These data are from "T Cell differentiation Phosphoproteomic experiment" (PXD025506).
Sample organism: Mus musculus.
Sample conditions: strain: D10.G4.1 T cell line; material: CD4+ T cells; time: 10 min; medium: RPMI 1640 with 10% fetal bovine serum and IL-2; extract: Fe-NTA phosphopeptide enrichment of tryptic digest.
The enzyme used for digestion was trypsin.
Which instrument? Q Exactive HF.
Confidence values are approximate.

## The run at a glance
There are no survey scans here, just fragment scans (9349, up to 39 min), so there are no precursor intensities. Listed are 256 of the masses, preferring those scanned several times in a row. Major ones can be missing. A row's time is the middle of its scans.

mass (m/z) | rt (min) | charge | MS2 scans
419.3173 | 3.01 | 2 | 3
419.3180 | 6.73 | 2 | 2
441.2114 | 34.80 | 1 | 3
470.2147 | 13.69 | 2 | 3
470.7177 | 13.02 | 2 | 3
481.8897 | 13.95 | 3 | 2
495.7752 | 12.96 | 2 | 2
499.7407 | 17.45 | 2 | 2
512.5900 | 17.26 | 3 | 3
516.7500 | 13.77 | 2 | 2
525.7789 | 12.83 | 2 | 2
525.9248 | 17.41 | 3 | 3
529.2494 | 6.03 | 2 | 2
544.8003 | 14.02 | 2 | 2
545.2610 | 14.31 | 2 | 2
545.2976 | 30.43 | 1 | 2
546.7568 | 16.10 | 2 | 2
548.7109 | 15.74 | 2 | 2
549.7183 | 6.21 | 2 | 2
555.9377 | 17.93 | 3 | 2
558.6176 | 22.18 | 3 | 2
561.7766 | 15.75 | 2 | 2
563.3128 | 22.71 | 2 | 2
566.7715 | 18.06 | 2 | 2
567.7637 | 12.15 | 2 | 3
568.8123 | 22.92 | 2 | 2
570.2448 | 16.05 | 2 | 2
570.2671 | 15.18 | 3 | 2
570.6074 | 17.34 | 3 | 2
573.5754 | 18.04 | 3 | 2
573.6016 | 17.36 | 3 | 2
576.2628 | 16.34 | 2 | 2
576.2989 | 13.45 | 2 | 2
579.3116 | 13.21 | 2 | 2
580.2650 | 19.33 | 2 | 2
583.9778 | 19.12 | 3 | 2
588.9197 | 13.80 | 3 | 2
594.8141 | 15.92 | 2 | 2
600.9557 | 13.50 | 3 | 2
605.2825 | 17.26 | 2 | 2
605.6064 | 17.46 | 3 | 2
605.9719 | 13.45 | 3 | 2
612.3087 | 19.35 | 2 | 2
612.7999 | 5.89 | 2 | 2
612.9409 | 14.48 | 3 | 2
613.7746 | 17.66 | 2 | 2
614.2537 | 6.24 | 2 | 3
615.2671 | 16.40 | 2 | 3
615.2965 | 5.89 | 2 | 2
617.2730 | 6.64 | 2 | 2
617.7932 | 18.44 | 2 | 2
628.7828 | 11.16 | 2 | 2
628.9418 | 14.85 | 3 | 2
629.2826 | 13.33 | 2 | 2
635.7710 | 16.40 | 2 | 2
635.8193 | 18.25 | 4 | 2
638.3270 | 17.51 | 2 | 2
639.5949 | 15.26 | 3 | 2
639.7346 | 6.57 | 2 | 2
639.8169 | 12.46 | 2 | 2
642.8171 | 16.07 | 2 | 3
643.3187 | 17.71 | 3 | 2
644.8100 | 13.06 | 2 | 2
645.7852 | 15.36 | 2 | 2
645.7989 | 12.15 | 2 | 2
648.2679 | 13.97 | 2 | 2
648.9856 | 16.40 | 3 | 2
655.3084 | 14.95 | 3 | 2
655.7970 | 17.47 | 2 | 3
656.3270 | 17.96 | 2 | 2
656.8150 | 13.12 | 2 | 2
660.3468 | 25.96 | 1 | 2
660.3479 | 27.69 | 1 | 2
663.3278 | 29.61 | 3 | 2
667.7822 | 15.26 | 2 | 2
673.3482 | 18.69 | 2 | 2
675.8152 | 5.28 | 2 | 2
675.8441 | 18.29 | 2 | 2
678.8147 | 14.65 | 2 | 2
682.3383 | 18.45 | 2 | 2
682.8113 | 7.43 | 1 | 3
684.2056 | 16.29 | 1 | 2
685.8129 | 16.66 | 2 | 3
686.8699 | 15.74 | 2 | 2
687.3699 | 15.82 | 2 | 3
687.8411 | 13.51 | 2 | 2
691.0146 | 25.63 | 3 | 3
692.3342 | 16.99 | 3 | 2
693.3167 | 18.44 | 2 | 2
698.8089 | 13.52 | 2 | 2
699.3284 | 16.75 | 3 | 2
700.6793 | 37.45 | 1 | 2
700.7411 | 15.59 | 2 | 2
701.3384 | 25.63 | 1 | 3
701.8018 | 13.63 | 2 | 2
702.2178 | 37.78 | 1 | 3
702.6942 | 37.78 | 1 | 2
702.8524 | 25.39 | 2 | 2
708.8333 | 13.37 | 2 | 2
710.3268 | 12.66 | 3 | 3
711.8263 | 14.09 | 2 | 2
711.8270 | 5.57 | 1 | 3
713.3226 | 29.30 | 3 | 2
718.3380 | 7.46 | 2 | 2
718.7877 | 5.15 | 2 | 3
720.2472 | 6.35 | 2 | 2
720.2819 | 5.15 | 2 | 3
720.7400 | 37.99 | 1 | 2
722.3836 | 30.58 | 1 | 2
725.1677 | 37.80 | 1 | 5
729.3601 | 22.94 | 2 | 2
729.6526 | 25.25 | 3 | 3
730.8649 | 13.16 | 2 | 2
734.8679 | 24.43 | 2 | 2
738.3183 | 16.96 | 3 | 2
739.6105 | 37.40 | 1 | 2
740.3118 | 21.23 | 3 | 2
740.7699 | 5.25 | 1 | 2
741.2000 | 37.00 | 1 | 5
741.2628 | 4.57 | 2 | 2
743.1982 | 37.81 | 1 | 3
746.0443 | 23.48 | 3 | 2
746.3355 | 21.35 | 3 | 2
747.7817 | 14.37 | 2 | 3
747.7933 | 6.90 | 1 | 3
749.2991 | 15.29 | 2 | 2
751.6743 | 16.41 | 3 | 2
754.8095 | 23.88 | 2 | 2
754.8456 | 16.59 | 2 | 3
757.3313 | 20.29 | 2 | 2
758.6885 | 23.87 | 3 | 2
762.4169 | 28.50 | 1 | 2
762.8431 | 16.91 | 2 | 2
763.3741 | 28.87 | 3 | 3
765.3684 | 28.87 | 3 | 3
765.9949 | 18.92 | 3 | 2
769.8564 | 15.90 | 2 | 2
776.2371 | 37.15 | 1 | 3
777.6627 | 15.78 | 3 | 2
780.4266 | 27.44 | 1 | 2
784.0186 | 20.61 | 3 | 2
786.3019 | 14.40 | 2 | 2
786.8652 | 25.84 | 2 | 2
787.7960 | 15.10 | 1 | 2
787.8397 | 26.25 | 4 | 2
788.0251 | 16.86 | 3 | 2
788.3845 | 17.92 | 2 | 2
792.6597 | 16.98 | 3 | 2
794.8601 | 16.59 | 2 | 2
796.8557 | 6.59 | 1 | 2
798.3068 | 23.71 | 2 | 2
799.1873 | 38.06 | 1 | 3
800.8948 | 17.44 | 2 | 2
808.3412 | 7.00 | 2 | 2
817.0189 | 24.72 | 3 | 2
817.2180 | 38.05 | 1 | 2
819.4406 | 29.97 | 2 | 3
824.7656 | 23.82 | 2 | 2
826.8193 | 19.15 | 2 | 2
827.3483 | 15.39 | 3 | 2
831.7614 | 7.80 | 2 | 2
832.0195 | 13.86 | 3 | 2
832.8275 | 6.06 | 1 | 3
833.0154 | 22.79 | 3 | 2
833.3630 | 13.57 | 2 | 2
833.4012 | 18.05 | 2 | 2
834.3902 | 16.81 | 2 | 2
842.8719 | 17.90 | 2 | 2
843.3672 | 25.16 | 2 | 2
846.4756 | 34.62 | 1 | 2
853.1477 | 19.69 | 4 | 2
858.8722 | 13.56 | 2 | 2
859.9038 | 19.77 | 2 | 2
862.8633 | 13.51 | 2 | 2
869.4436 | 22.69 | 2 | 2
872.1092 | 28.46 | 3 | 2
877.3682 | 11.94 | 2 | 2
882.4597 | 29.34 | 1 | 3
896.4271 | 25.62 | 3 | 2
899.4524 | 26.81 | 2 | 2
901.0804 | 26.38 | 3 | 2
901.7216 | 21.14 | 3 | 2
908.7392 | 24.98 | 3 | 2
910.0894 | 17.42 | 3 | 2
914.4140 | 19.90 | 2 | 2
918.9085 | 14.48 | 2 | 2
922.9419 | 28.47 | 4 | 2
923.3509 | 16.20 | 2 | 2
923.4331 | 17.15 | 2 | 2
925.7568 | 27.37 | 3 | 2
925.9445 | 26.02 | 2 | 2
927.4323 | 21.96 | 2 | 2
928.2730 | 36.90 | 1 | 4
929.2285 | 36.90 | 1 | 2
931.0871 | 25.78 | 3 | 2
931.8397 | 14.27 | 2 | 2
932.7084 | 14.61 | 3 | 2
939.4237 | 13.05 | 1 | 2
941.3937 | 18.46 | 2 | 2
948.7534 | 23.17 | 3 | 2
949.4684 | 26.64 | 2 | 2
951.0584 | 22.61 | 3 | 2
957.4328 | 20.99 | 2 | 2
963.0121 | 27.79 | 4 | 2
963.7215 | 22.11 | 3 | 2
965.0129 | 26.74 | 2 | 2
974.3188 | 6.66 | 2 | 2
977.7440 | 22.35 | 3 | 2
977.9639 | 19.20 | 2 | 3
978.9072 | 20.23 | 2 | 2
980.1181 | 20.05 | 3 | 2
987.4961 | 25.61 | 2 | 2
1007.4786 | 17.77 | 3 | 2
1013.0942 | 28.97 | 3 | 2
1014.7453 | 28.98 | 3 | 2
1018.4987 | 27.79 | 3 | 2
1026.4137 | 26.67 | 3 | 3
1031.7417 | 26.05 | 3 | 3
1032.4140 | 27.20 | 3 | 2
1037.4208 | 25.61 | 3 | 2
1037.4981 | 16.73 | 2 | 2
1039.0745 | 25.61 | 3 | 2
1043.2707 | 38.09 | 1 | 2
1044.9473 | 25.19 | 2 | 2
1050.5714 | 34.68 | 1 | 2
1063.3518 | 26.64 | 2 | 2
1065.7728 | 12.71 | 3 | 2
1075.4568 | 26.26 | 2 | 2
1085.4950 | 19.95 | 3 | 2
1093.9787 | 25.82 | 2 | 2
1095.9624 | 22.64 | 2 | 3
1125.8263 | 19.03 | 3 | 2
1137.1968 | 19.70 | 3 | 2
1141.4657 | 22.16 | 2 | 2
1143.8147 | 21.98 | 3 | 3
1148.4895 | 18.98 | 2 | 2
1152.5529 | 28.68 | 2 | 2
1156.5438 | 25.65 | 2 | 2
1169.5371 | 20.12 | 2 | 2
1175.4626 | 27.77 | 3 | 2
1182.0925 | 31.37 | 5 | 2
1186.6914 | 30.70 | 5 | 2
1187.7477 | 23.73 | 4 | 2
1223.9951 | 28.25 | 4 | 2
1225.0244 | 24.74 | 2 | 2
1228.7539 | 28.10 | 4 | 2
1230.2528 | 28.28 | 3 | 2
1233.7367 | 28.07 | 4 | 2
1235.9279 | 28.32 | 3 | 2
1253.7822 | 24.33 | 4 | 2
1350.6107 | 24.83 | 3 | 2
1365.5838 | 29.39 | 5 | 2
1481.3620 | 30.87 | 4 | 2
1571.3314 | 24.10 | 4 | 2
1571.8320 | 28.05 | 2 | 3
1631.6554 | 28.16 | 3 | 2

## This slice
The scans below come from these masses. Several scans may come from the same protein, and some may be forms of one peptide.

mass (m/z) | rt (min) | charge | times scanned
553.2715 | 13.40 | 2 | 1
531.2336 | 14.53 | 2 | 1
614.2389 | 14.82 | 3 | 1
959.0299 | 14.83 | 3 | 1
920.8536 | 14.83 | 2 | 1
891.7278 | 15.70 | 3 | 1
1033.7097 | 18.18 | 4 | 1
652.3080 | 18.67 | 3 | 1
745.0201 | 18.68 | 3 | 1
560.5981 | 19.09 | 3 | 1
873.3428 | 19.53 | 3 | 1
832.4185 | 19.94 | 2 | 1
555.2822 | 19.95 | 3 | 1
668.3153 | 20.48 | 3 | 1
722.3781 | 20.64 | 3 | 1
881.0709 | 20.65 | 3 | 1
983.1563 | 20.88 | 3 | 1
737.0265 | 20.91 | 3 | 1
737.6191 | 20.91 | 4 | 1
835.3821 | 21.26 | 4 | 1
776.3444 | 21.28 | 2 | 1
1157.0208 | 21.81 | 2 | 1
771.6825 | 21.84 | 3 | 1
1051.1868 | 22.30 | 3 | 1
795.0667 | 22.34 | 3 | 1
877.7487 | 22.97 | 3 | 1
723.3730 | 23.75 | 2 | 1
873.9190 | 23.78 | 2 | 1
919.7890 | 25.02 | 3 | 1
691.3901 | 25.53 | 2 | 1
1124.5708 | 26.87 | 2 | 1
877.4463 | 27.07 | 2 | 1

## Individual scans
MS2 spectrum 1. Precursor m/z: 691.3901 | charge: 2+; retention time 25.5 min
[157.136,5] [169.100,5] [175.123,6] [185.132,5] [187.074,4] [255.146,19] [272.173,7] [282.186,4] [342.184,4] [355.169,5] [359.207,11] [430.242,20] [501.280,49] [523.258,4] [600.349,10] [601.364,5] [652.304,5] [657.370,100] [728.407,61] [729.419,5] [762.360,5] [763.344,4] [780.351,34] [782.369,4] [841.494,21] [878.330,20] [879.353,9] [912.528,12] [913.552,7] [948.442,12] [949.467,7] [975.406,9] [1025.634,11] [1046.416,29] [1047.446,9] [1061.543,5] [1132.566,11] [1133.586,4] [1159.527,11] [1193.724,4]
Identified fragments: none
Interpretation: unidentified

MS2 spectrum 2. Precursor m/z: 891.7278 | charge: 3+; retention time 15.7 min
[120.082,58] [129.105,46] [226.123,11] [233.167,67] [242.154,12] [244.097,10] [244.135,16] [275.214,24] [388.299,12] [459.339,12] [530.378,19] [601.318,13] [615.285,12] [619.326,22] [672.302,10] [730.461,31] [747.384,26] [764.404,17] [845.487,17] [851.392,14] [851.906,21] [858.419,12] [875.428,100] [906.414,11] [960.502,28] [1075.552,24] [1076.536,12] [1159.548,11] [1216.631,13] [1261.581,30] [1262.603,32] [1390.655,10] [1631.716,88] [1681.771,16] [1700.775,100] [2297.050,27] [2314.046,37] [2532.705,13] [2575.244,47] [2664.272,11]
Identified fragments: 120.082: F immonium, 129.105: y_1-H2O, 233.167: a_2, 244.097: internal DQ, 244.135: b_4-NH3++, 275.214: y_2, 388.299: y_3, 459.339: y_4, 530.378: y_5, 619.326: b_5, 730.461: y_7, 747.384: b_6, 845.487: y_8, 858.419: b_7-NH3, 875.428: b_7, 960.502: y_9, 1075.552: y_10, 1261.581: y_12, 1390.655: y_13, 1700.775: y_17-H3PO4
Interpretation: FIDKDQQPSGS(+79.97)EGEDDDAEAALKK
Certainty: 60%
Other candidates: FIDKDQQPS(+79.97)GSEGEDDDAEAALKK, 25%
These differ only in where the modification sits.
From: THUMP domain-containing protein 1 (Thumpd1, Q99J36)

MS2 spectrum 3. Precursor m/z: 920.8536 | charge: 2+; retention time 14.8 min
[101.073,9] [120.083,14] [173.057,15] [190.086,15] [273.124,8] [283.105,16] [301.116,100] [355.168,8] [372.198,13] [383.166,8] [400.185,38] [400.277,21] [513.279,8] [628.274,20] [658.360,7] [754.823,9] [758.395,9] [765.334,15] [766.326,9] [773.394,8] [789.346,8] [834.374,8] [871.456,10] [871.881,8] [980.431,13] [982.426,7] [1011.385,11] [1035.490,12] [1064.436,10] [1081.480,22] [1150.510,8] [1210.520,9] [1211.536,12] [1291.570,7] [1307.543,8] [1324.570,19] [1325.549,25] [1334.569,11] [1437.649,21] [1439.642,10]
Identified fragments: 120.083: F immonium, 658.360: y_5, 754.823: y_13-H3PO4++, 773.394: y_6, 1035.490: y_8, 1150.510: y_9, 1334.569: y_11-H3PO4
Interpretation: FSSSDS(+79.97)DFDDEEPRK
Certainty: 40%
Other candidates: FSSS(+79.97)DSDFDDEEPRK, 30%; FSS(+79.97)SDSDFDDEEPRK, 15%
These differ only in where the modification sits.
From: F-BAR domain only protein 1 (Fcho1, Q8K285)

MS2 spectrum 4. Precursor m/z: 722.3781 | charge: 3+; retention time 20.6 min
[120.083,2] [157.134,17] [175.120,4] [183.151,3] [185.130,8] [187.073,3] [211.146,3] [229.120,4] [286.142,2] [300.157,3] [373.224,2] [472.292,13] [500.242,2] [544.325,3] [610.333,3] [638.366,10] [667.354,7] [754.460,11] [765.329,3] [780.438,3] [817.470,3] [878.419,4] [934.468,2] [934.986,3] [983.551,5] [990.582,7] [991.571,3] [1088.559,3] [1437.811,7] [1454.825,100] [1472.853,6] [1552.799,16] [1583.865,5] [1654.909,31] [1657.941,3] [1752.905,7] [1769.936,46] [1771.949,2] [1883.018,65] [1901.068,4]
Identified fragments: 157.134: a_2, 175.120: y_1, 185.130: b_2, 187.073: internal DA, 229.120: internal LD, 300.157: internal LDA, 472.292: y_4, 638.366: y_6-H3PO4, 934.468: y_17++, 1454.825: y_14-H3PO4, 1552.799: y_14, 1583.865: y_15-H3PO4, 1654.909: y_16-H3PO4, 1752.905: y_16, 1769.936: y_17-H3PO4, 1883.018: y_18-H3PO4
Interpretation: AILDAEPGPRPALQPS(+79.97)PSIR
Certainty: 90%
From: TBC1 domain family member 10A (Tbc1d10a, P58802)

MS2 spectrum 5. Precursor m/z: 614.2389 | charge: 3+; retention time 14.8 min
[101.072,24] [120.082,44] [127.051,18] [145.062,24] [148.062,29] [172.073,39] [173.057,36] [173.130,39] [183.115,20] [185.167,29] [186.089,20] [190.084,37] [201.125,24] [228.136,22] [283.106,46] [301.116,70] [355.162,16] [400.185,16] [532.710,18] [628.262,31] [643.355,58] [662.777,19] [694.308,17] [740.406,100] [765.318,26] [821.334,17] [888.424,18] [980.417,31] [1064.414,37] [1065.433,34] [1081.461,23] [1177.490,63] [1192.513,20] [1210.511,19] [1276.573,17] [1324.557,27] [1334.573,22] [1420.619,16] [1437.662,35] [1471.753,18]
Identified fragments: 120.082: F immonium, 1334.573: y_11-H2O
Interpretation: FS(+79.97)SSDSDFDDEEPRK
Certainty: 25%
Other candidates: FSS(+79.97)SDSDFDDEEPRK, 15%; FSSS(+79.97)DSDFDDEEPRK, 15%; FSSSDS(+79.97)DFDDEEPRK, 5%
These differ only in where the modification sits.
From: F-BAR domain only protein 1 (Fcho1, Q8K285), if the peptide is right
Probably mixed in: DGQVINETSQHHDDLE, 3+, precursor 612.94. Ions: 148.062: y_1, 173.057: b_2, 301.116: b_3, 400.185: b_4, 765.318: y_6, 1081.461: y_9

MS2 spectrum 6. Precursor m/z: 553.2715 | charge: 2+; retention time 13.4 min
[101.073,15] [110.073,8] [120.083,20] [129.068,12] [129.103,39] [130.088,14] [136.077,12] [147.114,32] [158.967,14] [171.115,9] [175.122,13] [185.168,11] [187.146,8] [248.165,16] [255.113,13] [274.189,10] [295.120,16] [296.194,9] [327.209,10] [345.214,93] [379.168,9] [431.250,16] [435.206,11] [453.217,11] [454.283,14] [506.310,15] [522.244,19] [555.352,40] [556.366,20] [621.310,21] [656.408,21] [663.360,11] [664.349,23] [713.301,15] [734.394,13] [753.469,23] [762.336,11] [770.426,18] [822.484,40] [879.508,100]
Identified fragments: 101.073: a_2, 129.068: b_2, 129.103: y_1-H2O, 130.088: y_1-NH3, 147.114: y_1, 248.165: y_2, 255.113: b_4-H3PO4, 327.209: y_3-H2O, 345.214: y_3, 453.217: b_6-H3PO4, 555.352: y_5, 656.408: y_6, 663.360: b_8-H3PO4, 753.469: y_7, 822.484: y_8-H3PO4, 879.508: y_9-H3PO4
Interpretation: GAGS(+79.97)PTPLPTK
Certainty: 99%
From: BRD4-interacting chromatin-remodeling complex-associated protein (Bicra, F8VPZ9)

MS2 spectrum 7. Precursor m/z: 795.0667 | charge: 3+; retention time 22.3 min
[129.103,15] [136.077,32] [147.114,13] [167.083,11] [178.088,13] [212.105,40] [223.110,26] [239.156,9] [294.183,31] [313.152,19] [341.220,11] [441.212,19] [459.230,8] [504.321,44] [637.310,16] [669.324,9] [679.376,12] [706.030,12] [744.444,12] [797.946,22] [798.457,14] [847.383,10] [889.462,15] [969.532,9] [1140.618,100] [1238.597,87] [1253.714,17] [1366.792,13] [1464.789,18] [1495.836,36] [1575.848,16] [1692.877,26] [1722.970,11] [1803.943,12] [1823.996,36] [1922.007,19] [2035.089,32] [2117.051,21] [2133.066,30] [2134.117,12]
Identified fragments: 129.103: y_1-H2O, 136.077: Y immonium, 147.114: y_1, 212.105: internal PN, 223.110: a_2, 294.183: y_2, 313.152: internal PNT, 441.212: internal PNTQ, 504.321: y_4, 669.324: internal PNTQVE, 797.946: y_14-H3PO4++, 969.532: y_17-H3PO4++, 1140.618: y_10-H3PO4, 1238.597: y_10, 1253.714: y_11-H3PO4, 1366.792: y_12-H3PO4, 1464.789: y_12, 1495.836: y_13-H3PO4, 1692.877: y_14, 1722.970: y_15-H3PO4, 1803.943: y_15-NH3, 1823.996: y_16-H3PO4, 1922.007: y_16, 2035.089: y_18-H3PO4, 2133.066: y_18
Interpretation: YSPNTQVEILPQGRES(+79.97)PIFK
Certainty: 99%
From: Macrophage-capping protein (Capg, P24452)

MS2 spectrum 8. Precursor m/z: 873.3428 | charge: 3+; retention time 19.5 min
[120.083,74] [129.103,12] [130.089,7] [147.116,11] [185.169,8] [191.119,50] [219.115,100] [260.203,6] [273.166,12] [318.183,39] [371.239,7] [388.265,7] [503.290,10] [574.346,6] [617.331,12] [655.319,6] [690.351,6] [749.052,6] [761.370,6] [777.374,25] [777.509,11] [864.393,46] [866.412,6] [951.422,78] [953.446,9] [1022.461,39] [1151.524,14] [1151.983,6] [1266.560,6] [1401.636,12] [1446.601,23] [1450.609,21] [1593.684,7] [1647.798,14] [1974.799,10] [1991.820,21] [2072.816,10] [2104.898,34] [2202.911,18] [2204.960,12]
Identified fragments: 120.083: F immonium, 129.103: y_1-H2O, 130.089: y_1-NH3, 147.116: y_1, 191.119: a_2, 219.115: b_2, 260.203: y_2, 318.183: b_3, 388.265: y_3, 503.290: y_4, 617.331: y_5, 777.374: y_6, 864.393: y_7, 951.422: y_8, 1022.461: y_9, 1151.524: y_10, 1450.609: y_13-H3PO4
Interpretation: FAVLNDS(+79.97)DKS(+79.97)DDEASSC(+57.02)NDQLK
Certainty: 90%
From: Interferon-induced helicase C domain-containing protein 1 (Ifih1, Q8R5F7)

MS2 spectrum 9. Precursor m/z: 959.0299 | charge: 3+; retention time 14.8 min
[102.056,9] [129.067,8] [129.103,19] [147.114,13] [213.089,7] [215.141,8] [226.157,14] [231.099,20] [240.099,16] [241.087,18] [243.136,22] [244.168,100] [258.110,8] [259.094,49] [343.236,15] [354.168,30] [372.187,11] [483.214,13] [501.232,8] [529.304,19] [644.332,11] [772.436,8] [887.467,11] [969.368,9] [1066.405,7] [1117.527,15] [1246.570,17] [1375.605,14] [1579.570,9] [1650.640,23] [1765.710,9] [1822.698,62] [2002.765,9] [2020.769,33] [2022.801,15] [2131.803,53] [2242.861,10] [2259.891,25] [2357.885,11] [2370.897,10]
Identified fragments: 102.056: a_1, 129.103: y_1-H2O, 147.114: y_1, 215.141: internal EL-CO, 226.157: y_2-H2O, 231.099: a_2, 240.099: internal EQ-H2O, 241.087: b_2-H2O, 243.136: internal EL, 244.168: y_2, 258.110: internal EQ, 259.094: b_2, 343.236: y_3, 354.168: b_3-H2O, 483.214: b_4-H2O, 501.232: b_4, 529.304: y_5, 644.332: y_6, 772.436: y_7, 887.467: y_8, 969.368: y_17++, 1117.527: y_10, 1246.570: y_11, 1375.605: y_12, 1650.640: y_14, 1765.710: y_15, 1822.698: y_16, 2020.769: y_18-H3PO4
Interpretation: EELEQQT(+79.97)DGDC(+57.02)DEEDDDKDGEVPK
Certainty: 90%
From: Translocation protein SEC62 (Sec62, Q8BU14)

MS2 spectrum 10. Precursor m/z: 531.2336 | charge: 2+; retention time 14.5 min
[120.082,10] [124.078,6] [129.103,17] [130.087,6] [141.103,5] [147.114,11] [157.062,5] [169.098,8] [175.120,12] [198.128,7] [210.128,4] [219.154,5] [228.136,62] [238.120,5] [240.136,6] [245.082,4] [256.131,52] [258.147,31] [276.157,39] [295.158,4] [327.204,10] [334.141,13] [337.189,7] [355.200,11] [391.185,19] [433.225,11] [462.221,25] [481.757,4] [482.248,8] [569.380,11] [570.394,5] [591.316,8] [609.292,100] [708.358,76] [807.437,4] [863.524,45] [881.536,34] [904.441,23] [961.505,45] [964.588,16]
Identified fragments: 120.082: F immonium, 129.103: y_1-H2O, 130.087: y_1-NH3, 147.114: y_1, 157.062: b_2-H3PO4, 256.131: b_3-H3PO4, 258.147: y_2-H2O, 276.157: y_2, 334.141: internal FAD, 355.200: b_4-H3PO4, 391.185: y_3, 462.221: y_4, 482.248: p-H3PO4++, 609.292: y_5, 708.358: y_6, 807.437: y_7
Interpretation: SS(+79.97)VVFADEK
Certainty: 60%
Other candidates: S(+79.97)SVVFADEK, 35%
These differ only in where the modification sits.
From: Dedicator of cytokinesis protein 2 (Dock2, Q8C3J5)

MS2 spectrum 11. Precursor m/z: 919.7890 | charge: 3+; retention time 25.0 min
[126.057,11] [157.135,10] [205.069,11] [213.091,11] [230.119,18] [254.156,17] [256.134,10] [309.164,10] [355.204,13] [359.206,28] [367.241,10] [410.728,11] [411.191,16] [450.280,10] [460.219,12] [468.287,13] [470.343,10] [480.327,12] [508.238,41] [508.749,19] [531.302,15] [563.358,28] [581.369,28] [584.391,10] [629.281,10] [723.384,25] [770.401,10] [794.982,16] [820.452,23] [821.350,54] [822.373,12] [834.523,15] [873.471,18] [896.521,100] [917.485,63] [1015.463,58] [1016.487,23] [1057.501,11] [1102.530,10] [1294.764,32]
Identified fragments: 256.134: b_3, 355.204: b_4, 359.206: y_3, 410.728: y_8-H3PO4++, 411.191: y_7++, 450.280: b_5-H2O, 468.287: b_5, 508.238: y_9++, 563.358: b_6-H2O, 581.369: b_6, 723.384: y_7-H3PO4, 820.452: y_8-H3PO4, 821.350: y_7, 834.523: b_9, 917.485: y_9-H3PO4, 1015.463: y_9
Interpretation: TPGVLLPGVGGPSAFGM(+15.99)TSPPPPTS(+79.97)PSR
Certainty: 80%
Other candidates: TPGVLLPGVGGPSAFGM(+15.99)TSPPPPT(+79.97)SPSR, 10%
These differ only in where the modification sits.
From: E1A-binding protein p400 (Ep400, Q8CHI8)

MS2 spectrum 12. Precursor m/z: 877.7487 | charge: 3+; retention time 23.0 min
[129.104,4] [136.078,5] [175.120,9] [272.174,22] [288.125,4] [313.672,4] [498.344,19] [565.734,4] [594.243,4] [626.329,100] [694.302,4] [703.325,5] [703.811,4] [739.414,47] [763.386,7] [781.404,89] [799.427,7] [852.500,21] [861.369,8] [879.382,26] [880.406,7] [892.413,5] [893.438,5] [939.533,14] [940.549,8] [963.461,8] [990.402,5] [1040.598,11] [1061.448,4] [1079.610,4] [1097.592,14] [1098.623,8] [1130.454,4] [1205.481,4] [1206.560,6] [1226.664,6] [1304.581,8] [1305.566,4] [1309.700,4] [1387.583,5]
Identified fragments: 175.120: y_1, 272.174: y_2, 313.672: y_5++, 626.329: y_5, 739.414: y_6, 852.500: y_7, 892.413: b_9-H3PO4, 939.533: y_8, 1130.454: b_11-H2O, 1205.481: b_12, 1387.583: b_14-H2O
Interpretation: APLS(+79.97)PEGEEASGVTEGTSILPQEPR
Certainty: 90%
From: Calcineurin-binding protein cabin-1 (Cabin1, G3X8Q1)

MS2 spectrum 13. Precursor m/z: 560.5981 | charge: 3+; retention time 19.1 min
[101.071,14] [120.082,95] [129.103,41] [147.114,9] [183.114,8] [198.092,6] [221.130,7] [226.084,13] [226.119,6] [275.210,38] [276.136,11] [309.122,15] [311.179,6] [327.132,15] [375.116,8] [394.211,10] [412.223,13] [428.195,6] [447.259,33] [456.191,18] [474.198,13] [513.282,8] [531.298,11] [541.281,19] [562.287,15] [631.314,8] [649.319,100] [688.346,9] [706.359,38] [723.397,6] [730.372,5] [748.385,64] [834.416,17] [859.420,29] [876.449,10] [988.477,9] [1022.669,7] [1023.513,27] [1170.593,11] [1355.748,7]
Identified fragments: 101.071: Q immonium, 120.082: F immonium, 129.103: y_1-H2O, 147.114: y_1, 183.114: b_2-H3PO4, 275.210: y_2, 276.136: internal FQ, 375.116: internal SDGD, 412.223: b_4-H3PO4, 447.259: y_4, 562.287: y_5, 631.314: y_6-H2O, 649.319: y_6, 706.359: b_6-H3PO4, 730.372: y_7-H2O, 748.385: y_7, 834.416: b_7-H3PO4, 859.420: y_8-NH3, 876.449: y_8, 1023.513: y_9, 1170.593: y_10
Interpretation: LS(+79.97)QTFFQVSDGDKK
Certainty: 95%
From: Dedicator of cytokinesis protein 2 (Dock2, Q8C3J5)

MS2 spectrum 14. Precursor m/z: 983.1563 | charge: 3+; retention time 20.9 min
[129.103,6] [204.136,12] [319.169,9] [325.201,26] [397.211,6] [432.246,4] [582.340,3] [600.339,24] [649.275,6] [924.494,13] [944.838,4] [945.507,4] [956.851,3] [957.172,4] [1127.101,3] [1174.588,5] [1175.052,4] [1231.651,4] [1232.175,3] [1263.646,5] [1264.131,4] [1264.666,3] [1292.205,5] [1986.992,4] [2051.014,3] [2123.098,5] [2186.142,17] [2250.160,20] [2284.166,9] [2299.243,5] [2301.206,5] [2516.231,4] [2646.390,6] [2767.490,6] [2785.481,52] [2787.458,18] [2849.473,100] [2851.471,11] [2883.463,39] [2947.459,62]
Identified fragments: 129.103: y_1-H2O, 204.136: y_2, 325.201: b_3-H3PO4, 432.246: y_4, 600.339: y_6, 649.275: b_5, 1174.588: y_11, 2250.160: b_19-H3PO4, 2516.231: b_21, 2947.459: p
Interpretation: RVS(+79.97)PEPELQLRPYQM(+15.99)EVAQPALDGK
Certainty: 90%
From: Interferon-induced helicase C domain-containing protein 1 (Ifih1, Q8R5F7)

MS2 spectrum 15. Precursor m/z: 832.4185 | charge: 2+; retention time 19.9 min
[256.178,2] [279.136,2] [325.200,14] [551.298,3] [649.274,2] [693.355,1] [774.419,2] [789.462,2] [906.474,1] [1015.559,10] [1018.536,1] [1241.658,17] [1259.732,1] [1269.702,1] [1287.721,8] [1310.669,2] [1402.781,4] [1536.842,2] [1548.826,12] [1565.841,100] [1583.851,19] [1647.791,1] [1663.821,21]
Identified fragments: 256.178: b_2, 279.136: y_2, 325.200: b_3-H3PO4, 551.298: b_5-H3PO4, 649.274: b_5, 693.355: b_11++, 789.462: y_6, 1015.559: y_8, 1018.536: b_9-H3PO4, 1241.658: y_10, 1287.721: b_11-H3PO4, 1310.669: y_11-H3PO4, 1663.821: p
Interpretation: RVS(+79.97)PEPELQLRPY
Certainty: 99%
From: Interferon-induced helicase C domain-containing protein 1 (Ifih1, Q8R5F7)

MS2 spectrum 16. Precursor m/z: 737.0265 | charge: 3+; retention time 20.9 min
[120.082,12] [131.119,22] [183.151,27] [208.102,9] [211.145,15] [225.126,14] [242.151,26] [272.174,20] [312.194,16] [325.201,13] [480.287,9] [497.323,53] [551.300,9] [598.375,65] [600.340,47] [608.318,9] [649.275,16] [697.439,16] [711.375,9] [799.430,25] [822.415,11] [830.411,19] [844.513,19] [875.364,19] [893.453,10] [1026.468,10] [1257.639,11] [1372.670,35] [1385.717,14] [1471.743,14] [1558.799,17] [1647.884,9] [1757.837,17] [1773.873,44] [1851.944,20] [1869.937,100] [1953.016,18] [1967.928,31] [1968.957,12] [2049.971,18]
Identified fragments: 120.082: F immonium, 183.151: internal PL-CO, 211.145: internal PL, 225.126: b_2-NH3, 242.151: b_2, 272.174: y_2, 312.194: internal PLT, 497.323: y_4, 598.375: y_5, 697.439: y_6, 830.411: y_15-H3PO4++, 844.513: y_7, 1257.639: y_11-H3PO4, 1372.670: y_12-H3PO4, 1471.743: y_13-H3PO4, 1869.937: y_17-H3PO4, 1967.928: y_17
Interpretation: LQPLTSVDS(+79.97)DNDFVTPKPR
Certainty: 90%
Other candidates: LQPLTS(+79.97)VDSDNDFVTPKPR, 5%
These differ only in where the modification sits.
From: Condensin complex subunit 1 (Ncapd2, Q8K2Z4)

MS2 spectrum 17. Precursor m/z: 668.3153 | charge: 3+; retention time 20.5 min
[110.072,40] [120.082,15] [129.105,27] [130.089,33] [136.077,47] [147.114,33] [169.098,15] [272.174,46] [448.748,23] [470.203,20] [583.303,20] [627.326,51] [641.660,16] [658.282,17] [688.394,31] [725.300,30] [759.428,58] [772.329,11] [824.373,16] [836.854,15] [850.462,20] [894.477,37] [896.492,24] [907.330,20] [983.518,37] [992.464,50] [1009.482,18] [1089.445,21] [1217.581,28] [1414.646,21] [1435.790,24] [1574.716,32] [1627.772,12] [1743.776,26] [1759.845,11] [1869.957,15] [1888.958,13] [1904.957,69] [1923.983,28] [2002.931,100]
Identified fragments: 110.072: H immonium, 130.089: y_1-NH3, 147.114: y_1, 448.748: y_8++, 470.203: b_4-H3PO4, 658.282: b_11++, 688.394: y_6, 759.428: y_7, 772.329: b_13++, 836.854: b_14++, 896.492: y_8, 907.330: b_7, 983.518: y_9, 1009.482: b_9-H3PO4, 1089.445: b_9-H2O, 1217.581: b_11-H3PO4, 1574.716: b_14-H3PO4, 2002.931: p
Interpretation: DERS(+79.97)PQNLSHAVEEALK
Certainty: 99%
From: Symplekin (Sympk, Q80X82)

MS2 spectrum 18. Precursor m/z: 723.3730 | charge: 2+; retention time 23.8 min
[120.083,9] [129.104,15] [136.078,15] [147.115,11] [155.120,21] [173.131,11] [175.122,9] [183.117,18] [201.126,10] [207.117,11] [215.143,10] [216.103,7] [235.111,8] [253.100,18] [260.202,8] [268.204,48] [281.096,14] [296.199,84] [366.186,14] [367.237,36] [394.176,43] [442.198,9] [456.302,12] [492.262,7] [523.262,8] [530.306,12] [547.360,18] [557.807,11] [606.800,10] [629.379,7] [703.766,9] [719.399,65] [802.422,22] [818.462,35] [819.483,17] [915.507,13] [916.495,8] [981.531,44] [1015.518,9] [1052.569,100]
Identified fragments: 129.104: y_1-H2O, 136.078: Y immonium, 147.115: y_1, 173.131: internal TV-CO, 183.117: b_2-H3PO4, 201.126: internal TV, 235.111: internal AY, 253.100: a_2, 260.202: y_2, 281.096: b_2, 296.199: b_3-H3PO4, 366.186: a_3, 367.237: b_4-H3PO4, 394.176: b_3, 530.306: b_5-H3PO4, 719.399: y_7, 818.462: y_8, 981.531: y_9, 1052.569: y_10
Interpretation: S(+79.97)LIAYVGDSTVLK
Certainty: 99%
From: Embigin (Emb, P21995)

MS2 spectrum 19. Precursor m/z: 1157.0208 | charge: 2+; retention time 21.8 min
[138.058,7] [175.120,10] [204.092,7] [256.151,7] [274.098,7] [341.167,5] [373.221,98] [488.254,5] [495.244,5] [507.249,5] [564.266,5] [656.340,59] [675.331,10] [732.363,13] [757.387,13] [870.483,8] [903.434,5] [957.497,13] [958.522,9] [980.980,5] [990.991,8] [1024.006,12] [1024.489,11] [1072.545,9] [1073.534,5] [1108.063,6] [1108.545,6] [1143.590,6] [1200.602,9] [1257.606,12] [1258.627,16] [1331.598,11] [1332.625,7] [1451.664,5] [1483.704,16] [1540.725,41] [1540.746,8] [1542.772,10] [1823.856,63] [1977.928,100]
Identified fragments: 175.120: y_1, 373.221: y_3, 488.254: y_4, 656.340: y_6, 675.331: b_7-H3PO4, 732.363: b_8-H3PO4, 757.387: y_7, 870.483: y_8, 903.434: y_18-H2O++, 957.497: y_9, 980.980: y_20-NH3++, 1072.545: y_10, 1143.590: y_11, 1200.602: y_12, 1257.606: y_13, 1483.704: y_15, 1540.725: y_16, 1823.856: y_18, 1977.928: y_20
Interpretation: APS(+79.97)PGPWGPEGGADSLTPADPTR
Certainty: 99%
From: F-BAR domain only protein 1 (Fcho1, Q8K285)

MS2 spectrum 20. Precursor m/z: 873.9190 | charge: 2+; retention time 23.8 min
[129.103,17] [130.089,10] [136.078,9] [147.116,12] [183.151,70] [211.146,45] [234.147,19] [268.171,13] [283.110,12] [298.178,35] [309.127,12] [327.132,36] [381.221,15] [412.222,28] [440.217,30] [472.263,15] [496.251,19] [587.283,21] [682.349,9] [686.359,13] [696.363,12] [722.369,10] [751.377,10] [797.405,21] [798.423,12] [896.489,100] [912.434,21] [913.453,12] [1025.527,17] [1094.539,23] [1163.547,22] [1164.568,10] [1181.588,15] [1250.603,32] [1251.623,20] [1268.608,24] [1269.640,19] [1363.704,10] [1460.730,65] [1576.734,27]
Identified fragments: 129.103: y_1-H2O, 130.089: y_1-NH3, 147.116: y_1, 234.147: y_2, 268.171: b_3, 298.178: internal PLS, 381.221: y_3, 496.251: y_4, 696.363: y_6, 797.405: y_7, 912.434: y_8, 1025.527: y_9, 1094.539: y_10-H3PO4, 1181.588: y_11-H3PO4, 1268.608: y_12-H3PO4, 1576.734: y_14
Interpretation: VAPLSSS(+79.97)LDTSLDFSK
Certainty: 75%
Other candidates: VAPLSS(+79.97)SLDTSLDFSK, 15%; VAPLS(+79.97)SSLDTSLDFSK, 5%
These differ only in where the modification sits.
From: UV radiation resistance-associated protein (Uvrag, Q8K245)

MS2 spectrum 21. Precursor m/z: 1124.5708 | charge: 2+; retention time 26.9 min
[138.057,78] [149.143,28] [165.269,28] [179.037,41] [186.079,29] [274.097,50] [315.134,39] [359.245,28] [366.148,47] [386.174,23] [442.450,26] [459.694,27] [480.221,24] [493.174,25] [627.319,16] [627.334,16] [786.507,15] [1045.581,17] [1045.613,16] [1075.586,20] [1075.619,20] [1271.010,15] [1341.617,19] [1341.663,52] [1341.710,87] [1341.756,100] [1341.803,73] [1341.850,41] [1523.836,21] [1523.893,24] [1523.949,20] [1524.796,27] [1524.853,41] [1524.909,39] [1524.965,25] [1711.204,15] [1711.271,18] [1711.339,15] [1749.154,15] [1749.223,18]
Identified fragments: 359.245: y_3, 627.319: b_7, 1075.586: p-H3PO4++, 1341.756: y_13, 1523.836: y_15-H3PO4
Interpretation: LGAGEQALS(+79.97)PSLEESGLGLLAR
Certainty: 55%
From: Trinucleotide repeat-containing gene 18 protein (Tnrc18, Q80WC3), if the peptide is right

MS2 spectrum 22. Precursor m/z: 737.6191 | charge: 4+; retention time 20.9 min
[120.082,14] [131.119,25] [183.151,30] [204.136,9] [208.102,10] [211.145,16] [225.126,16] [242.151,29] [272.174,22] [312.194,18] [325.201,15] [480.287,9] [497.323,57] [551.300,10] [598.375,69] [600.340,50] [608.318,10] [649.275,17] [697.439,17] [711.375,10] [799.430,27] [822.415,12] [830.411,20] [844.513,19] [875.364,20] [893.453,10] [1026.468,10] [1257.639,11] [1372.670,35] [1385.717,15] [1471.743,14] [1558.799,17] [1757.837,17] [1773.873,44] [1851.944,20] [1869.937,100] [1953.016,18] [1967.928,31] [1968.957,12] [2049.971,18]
Same neutral mass as scan 14, in a different charge state and at about the same time. Shared peaks include that scan's b_5, y_2 and y_6.
Identified fragments: 120.082: b_2-NH3++, 204.136: y_2, 325.201: b_3-H3PO4, 551.300: b_5-H3PO4, 600.340: y_6, 649.275: b_5, 711.375: y_7-NH3, 799.430: y_8, 875.364: b_7, 1372.670: b_23++, 1385.717: b_11, 1773.873: b_14, 2049.971: b_16
Interpretation: RVS(+79.97)PEPELQLRPYQM(+15.99)EVAQPALDGK
Certainty: 90%
From: Interferon-induced helicase C domain-containing protein 1 (Ifih1, Q8R5F7)

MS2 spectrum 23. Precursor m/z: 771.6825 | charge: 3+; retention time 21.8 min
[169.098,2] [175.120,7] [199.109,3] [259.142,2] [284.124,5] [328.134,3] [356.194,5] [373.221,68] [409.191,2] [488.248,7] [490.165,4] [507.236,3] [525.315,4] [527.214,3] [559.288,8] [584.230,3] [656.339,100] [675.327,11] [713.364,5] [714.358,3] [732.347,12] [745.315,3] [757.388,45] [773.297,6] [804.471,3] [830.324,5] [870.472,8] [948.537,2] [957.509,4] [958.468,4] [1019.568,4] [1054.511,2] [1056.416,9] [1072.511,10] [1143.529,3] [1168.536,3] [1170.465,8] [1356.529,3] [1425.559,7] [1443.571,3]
Same neutral mass as scan 19, at another charge and at about the same time. The peaks in common include scan 19's y_1, y_3, y_4, y_6, y_7, y_8 and y_9.
Identified fragments: 169.098: b_2, 175.120: y_1, 199.109: internal TP, 259.142: y_2-NH3, 284.124: internal GPE, 356.194: y_3-NH3, 373.221: y_3, 488.248: y_4, 527.214: internal PEGGAD, 559.288: y_5, 656.339: y_6, 675.327: b_7-H3PO4, 732.347: b_8-H3PO4, 745.315: a_7, 757.388: y_7, 773.297: b_7, 830.324: b_8, 870.472: y_8, 957.509: y_9, 1054.511: y_10-H2O, 1056.416: b_10, 1143.529: b_13-H3PO4, 1170.465: b_12, 1356.529: b_14, 1425.559: b_15-H2O, 1443.571: b_15
Interpretation: APS(+79.97)PGPWGPEGGADSLTPADPTR
Certainty: 99%
From: F-BAR domain only protein 1 (Fcho1, Q8K285)

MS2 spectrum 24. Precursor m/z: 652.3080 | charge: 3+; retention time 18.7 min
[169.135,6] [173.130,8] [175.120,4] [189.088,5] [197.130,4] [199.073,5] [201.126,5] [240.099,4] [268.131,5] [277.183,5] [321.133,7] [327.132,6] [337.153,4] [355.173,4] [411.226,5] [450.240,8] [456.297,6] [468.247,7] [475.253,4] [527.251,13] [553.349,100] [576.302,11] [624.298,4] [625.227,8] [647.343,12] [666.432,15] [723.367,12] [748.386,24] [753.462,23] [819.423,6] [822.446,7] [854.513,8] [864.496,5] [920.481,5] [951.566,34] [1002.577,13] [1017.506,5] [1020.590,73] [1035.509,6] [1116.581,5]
Identified fragments: 173.130: a_2, 201.126: b_2, 411.226: internal PVVD, 475.253: y_4, 527.251: b_5-H3PO4, 576.302: y_5, 624.298: b_6-H3PO4, 625.227: b_5, 647.343: y_6, 723.367: b_7-H3PO4, 748.386: y_7, 819.423: y_8, 822.446: b_8-H3PO4, 920.481: y_9, 1017.506: y_10-H2O, 1035.509: y_10, 1116.581: y_11-H2O
Interpretation: SLS(+79.97)EQPVVDTATATEQAK
Certainty: 70%
Other candidates: S(+79.97)LSEQPVVDTATATEQAK, 30%
These differ only in where the modification sits.
From: Negative elongation factor E (Nelfe, P19426)

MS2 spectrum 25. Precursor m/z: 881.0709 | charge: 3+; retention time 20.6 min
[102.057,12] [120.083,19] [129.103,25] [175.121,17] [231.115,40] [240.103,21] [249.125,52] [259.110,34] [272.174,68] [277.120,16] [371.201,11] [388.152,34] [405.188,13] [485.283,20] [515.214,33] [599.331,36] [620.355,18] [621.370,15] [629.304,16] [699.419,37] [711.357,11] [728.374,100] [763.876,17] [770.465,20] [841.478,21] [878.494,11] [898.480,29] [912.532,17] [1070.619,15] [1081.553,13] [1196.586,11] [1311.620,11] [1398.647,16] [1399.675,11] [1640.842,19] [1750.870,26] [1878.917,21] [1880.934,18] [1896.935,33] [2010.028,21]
Identified fragments: 102.057: a_1, 120.083: F immonium, 175.121: y_1, 249.125: a_2, 259.110: b_2-H2O, 272.174: y_2, 277.120: b_2, 388.152: b_3-H2O, 485.283: y_4, 599.331: y_5, 629.304: b_5-H2O, 728.374: y_6, 763.876: y_14-H3PO4++, 898.480: y_8, 1081.553: y_10-H3PO4, 1398.647: y_13-H3PO4, 1896.935: y_17-H3PO4
Interpretation: EFEQIEQLKSDDS(+79.97)NGIENNVPR
Certainty: 98%
From: Embigin (Emb, P21995)

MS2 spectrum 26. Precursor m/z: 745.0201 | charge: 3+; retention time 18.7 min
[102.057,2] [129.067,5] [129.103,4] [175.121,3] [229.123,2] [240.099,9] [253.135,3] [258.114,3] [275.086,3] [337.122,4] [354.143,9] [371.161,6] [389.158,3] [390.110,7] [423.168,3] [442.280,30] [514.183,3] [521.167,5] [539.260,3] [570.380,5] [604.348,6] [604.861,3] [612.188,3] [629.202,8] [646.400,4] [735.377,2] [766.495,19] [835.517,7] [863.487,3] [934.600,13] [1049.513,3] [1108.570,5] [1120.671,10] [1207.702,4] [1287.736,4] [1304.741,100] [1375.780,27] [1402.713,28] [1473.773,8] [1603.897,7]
Identified fragments: 102.057: a_1, 175.121: y_1, 240.099: b_2-H2O, 258.114: b_2, 354.143: b_3-H2O, 371.161: internal PSGE, 390.110: internal NC(+57.02)D, 442.280: y_4, 514.183: b_4-H2O, 570.380: y_5, 604.348: y_12-H3PO4++, 629.202: b_5-H2O, 766.495: y_7, 835.517: y_8-H3PO4, 934.600: y_9-H3PO4, 1120.671: y_11-H3PO4, 1207.702: y_12-H3PO4, 1304.741: y_13-H3PO4, 1375.780: y_14-H3PO4, 1402.713: y_13, 1473.773: y_14, 1603.897: y_16-H3PO4
Interpretation: EQNC(+57.02)DLAPSGEVS(+79.97)PVKPLGR
Certainty: 99%
From: Microprocessor complex subunit DGCR8 (Dgcr8, Q9EQM6)

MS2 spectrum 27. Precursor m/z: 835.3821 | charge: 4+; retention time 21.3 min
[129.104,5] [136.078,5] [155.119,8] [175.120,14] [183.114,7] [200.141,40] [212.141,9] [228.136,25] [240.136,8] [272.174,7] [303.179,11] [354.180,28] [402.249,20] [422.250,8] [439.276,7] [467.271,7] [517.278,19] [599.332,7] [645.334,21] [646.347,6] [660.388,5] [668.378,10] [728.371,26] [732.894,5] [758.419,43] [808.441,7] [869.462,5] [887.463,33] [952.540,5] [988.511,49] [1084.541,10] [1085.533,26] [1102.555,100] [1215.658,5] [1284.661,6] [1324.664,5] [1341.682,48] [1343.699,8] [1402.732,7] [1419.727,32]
Identified fragments: 175.120: y_1, 272.174: y_2, 467.271: y_4-H2O, 599.332: y_5, 728.371: y_6
Interpretation: NDPDAGKEFEQIEQLKSDDS(+79.97)NGIENNVPR
Certainty: 35%
Other candidates: NDPDAGKEFEQIEQLKS(+79.97)DDSNGIENNVPR, 25%
These differ only in where the modification sits.
From: Embigin (Emb, P21995), if the peptide is right

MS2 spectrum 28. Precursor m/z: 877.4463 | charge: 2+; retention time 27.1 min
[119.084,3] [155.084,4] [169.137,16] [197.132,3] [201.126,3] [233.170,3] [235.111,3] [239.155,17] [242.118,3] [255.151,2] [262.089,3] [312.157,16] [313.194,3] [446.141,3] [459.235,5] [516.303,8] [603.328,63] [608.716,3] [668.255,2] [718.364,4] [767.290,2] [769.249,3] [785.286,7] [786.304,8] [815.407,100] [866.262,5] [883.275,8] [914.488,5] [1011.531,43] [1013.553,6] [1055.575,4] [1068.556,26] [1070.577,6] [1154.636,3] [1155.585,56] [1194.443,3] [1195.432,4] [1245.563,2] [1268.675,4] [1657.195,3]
Identified fragments: none
Interpretation: unidentified

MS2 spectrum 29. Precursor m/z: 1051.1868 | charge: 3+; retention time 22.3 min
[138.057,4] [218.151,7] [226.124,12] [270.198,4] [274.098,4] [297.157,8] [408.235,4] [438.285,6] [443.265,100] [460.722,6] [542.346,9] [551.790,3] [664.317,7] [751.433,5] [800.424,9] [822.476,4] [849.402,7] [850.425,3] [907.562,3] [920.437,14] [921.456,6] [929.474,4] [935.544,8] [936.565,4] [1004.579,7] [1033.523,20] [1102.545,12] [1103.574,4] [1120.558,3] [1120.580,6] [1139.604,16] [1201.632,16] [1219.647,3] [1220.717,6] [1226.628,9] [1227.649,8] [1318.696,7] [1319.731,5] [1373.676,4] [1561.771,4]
Identified fragments: 218.151: y_2, 270.198: b_2, 297.157: internal PQA, 438.285: b_4-H3PO4, 443.265: y_4, 460.722: b_8++, 664.317: b_5, 751.433: b_7-H3PO4, 800.424: y_7, 822.476: b_8-H3PO4, 849.402: b_7, 920.437: b_8, 929.474: y_8, 935.544: b_9-H3PO4, 1033.523: b_9, 1102.545: b_10-H2O, 1120.558: b_10, 1139.604: y_10, 1201.632: b_11-H2O, 1219.647: b_11, 1220.717: b_12-H3PO4, 1226.628: y_11, 1318.696: b_12, 1373.676: y_12, 1561.771: y_14
Interpretation: RLS(+79.97)VQGQAISVVGSQSTM(+15.99)SPLEEEVPQAK
Certainty: 99%
From: Symplekin (Sympk, Q80X82)

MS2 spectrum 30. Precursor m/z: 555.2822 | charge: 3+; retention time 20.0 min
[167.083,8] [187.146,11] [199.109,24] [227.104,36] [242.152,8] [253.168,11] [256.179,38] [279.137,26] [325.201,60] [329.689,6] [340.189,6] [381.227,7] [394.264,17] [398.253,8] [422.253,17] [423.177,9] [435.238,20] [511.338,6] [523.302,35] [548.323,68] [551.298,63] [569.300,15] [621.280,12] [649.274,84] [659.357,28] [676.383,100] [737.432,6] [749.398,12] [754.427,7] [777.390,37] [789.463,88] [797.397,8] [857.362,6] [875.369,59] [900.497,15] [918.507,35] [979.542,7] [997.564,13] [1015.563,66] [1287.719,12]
The same neutral mass as scan 15, at another charge and at about the same time. Shared peaks include that scan's b_2, b_5, y_2, y_6 and y_8.
Identified fragments: 199.109: internal PE-CO, 227.104: internal PE, 242.152: internal LQ, 256.179: b_2, 279.137: y_2, 325.201: b_3-H3PO4, 340.189: internal PEL, 398.253: internal QLR, 422.253: b_4-H3PO4, 423.177: b_3, 435.238: y_3, 511.338: internal LQLR, 548.323: y_4, 551.298: b_5-H3PO4, 621.280: a_5, 649.274: b_5, 659.357: y_5-NH3, 676.383: y_5, 737.432: internal PELQLR, 777.390: b_7-H3PO4, 789.463: y_6, 857.362: b_7-H2O, 875.369: b_7, 900.497: y_7-H2O, 918.507: y_7, 997.564: y_8-H2O, 1015.563: y_8, 1287.719: b_11-H3PO4
Interpretation: RVS(+79.97)PEPELQLRPY
Certainty: 99%
From: Interferon-induced helicase C domain-containing protein 1 (Ifih1, Q8R5F7)

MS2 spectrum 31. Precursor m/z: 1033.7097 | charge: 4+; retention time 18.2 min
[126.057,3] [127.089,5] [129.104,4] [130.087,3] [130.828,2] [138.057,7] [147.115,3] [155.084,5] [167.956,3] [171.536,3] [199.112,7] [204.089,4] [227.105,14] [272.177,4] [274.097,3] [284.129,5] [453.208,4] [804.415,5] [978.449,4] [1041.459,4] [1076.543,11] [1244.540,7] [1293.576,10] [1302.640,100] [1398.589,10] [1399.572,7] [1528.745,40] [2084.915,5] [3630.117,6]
Identified fragments: 127.089: a_2, 129.104: y_1-H2O, 130.087: y_1-NH3, 147.115: y_1, 155.084: b_2, 199.112: internal PE-CO, 227.105: internal PE, 284.129: b_3, 453.208: internal PEPE, 804.415: y_7, 1076.543: y_10, 1302.640: y_12, 1528.745: y_14
Interpretation: GPEASTQDSHGDTDPGLTGSKDS(+79.97)PSVPEPEGSQSNDELVK
Certainty: 25%
Other candidates: GPEAS(+79.97)TQDSHGDTDPGLTGSKDSPSVPEPEGSQSNDELVK, 5%; GPEASTQDSHGDTDPGLTGS(+79.97)KDSPSVPEPEGSQSNDELVK, 5%; GPEASTQDS(+79.97)HGDTDPGLTGSKDSPSVPEPEGSQSNDELVK, 5%
These differ only in where the modification sits.
From: Condensin complex subunit 1 (Ncapd2, Q8K2Z4), if the peptide is right

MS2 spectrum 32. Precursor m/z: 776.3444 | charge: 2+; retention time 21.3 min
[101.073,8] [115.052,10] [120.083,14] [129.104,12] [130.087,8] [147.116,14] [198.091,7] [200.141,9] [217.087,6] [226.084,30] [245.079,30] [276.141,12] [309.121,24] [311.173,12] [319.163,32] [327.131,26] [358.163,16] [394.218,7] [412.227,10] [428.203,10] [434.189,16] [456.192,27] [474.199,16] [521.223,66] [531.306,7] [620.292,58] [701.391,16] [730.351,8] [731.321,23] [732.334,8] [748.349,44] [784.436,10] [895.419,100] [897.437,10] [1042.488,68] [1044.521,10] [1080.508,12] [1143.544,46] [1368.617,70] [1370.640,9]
Relative to scan 13, this peptide measures about 128.10 Da lighter. Shifted by that mass: scan 13's y_4 to 319.163 (y_3 here), y_5 to 434.189 (y_4 here), y_6 to 521.223 (y_5 here), y_7 to 620.292 (y_6 here), y_8 to 748.349 (y_7 here).
Identified fragments: 120.083: F immonium, 129.104: y_1-H2O, 130.087: y_1-NH3, 311.173: b_3-H3PO4, 319.163: y_3, 434.189: y_4, 521.223: y_5, 620.292: y_6, 731.321: y_7-NH3, 748.349: y_7, 895.419: y_8, 1042.488: y_9, 1143.544: y_10
Interpretation: LS(+79.97)QTFFQVSDGDK
Certainty: 98%
From: Dedicator of cytokinesis protein 2 (Dock2, Q8C3J5)

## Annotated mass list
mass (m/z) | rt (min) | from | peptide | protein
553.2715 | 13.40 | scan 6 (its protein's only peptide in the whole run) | GAGS(+79.97)PTPLPTK | Bicra (rests on one peptide)
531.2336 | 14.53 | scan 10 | SS(+79.97)VVFADEK (site uncertain) | Dock2
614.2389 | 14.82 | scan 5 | FS(+79.97)SSDSDFDDEEPRK (only a guess) | Fcho1, if the peptide is right
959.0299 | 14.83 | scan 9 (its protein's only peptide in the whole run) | EELEQQT(+79.97)DGDC(+57.02)DEEDDDKDGEVPK | Sec62 (rests on one peptide)
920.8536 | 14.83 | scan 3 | FSSSDS(+79.97)DFDDEEPRK (site uncertain) | Fcho1
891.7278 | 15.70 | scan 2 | FIDKDQQPSGS(+79.97)EGEDDDAEAALKK (site uncertain) | Thumpd1
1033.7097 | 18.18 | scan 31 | GPEASTQDSHGDTDPGLTGSKDS(+79.97)PSVPEPEGSQSNDELVK (only a guess) | Ncapd2, if the peptide is right
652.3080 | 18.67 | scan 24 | SLS(+79.97)EQPVVDTATATEQAK (site uncertain) | Nelfe
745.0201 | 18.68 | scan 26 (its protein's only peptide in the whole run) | EQNC(+57.02)DLAPSGEVS(+79.97)PVKPLGR | Dgcr8 (rests on one peptide)
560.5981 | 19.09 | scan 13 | LS(+79.97)QTFFQVSDGDKK | Dock2
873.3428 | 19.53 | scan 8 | FAVLNDS(+79.97)DKS(+79.97)DDEASSC(+57.02)NDQLK | Ifih1
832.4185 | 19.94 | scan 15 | RVS(+79.97)PEPELQLRPY | Ifih1
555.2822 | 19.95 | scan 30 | RVS(+79.97)PEPELQLRPY | Ifih1
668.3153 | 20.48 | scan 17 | DERS(+79.97)PQNLSHAVEEALK | Sympk
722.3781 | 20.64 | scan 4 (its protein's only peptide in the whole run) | AILDAEPGPRPALQPS(+79.97)PSIR | Tbc1d10a (rests on one peptide)
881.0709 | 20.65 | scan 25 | EFEQIEQLKSDDS(+79.97)NGIENNVPR | Emb
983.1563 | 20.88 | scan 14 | RVS(+79.97)PEPELQLRPYQM(+15.99)EVAQPALDGK | Ifih1
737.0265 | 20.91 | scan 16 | LQPLTSVDS(+79.97)DNDFVTPKPR (site uncertain) | Ncapd2
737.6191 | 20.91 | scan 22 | RVS(+79.97)PEPELQLRPYQM(+15.99)EVAQPALDGK | Ifih1
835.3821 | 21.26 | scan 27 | NDPDAGKEFEQIEQLKSDDS(+79.97)NGIENNVPR (only a guess) | Emb, if the peptide is right
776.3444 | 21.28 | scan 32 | LS(+79.97)QTFFQVSDGDK | Dock2
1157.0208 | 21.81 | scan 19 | APS(+79.97)PGPWGPEGGADSLTPADPTR | Fcho1
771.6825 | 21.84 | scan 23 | APS(+79.97)PGPWGPEGGADSLTPADPTR | Fcho1
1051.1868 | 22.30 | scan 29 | RLS(+79.97)VQGQAISVVGSQSTM(+15.99)SPLEEEVPQAK | Sympk
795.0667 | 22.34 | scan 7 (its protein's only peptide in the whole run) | YSPNTQVEILPQGRES(+79.97)PIFK | Capg (rests on one peptide)
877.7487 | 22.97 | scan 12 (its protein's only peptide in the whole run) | APLS(+79.97)PEGEEASGVTEGTSILPQEPR | Cabin1 (rests on one peptide)
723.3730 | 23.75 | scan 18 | S(+79.97)LIAYVGDSTVLK | Emb
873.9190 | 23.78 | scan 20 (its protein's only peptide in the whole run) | VAPLSSS(+79.97)LDTSLDFSK (site uncertain) | Uvrag (rests on one peptide)
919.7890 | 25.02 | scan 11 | TPGVLLPGVGGPSAFGM(+15.99)TSPPPPTS(+79.97)PSR (site uncertain) | Ep400
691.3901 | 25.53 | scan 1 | unlabelled | -
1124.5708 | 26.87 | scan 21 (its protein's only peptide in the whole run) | LGAGEQALS(+79.97)PSLEESGLGLLAR (uncertain) | Tnrc18, if the peptide is right (rests on one peptide)
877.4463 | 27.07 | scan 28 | unlabelled | -

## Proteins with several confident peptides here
- Scans 3, 19 and 23: 2 peptides of F-BAR domain only protein 1 (Fcho1, Q8K285). These scans cover residues 338-352 and 516-538 of its 873 residues. Scan 5 may belong here too.
- Scans 8, 14, 15, 22 and 30: 3 peptides of Interferon-induced helicase C domain-containing protein 1 (Ifih1, Q8R5F7). These scans cover residues 300-324 and 639-660 of its 1025 residues.
- Scans 10, 13 and 32: 3 peptides of Dedicator of cytokinesis protein 2 (Dock2, Q8C3J5). These scans cover residues 1703-1711 and 1781-1794 of its 1828 residues.
- Scans 17 and 29: 2 peptides of Symplekin (Sympk, Q80X82). These scans cover residues 492-520 and 1257-1273 of its 1288 residues.
- Scans 18 and 25: 2 peptides of Embigin (Emb, P21995). These scans cover residues 169-181 and 300-321 of its 330 residues. Scan 27 may belong here too.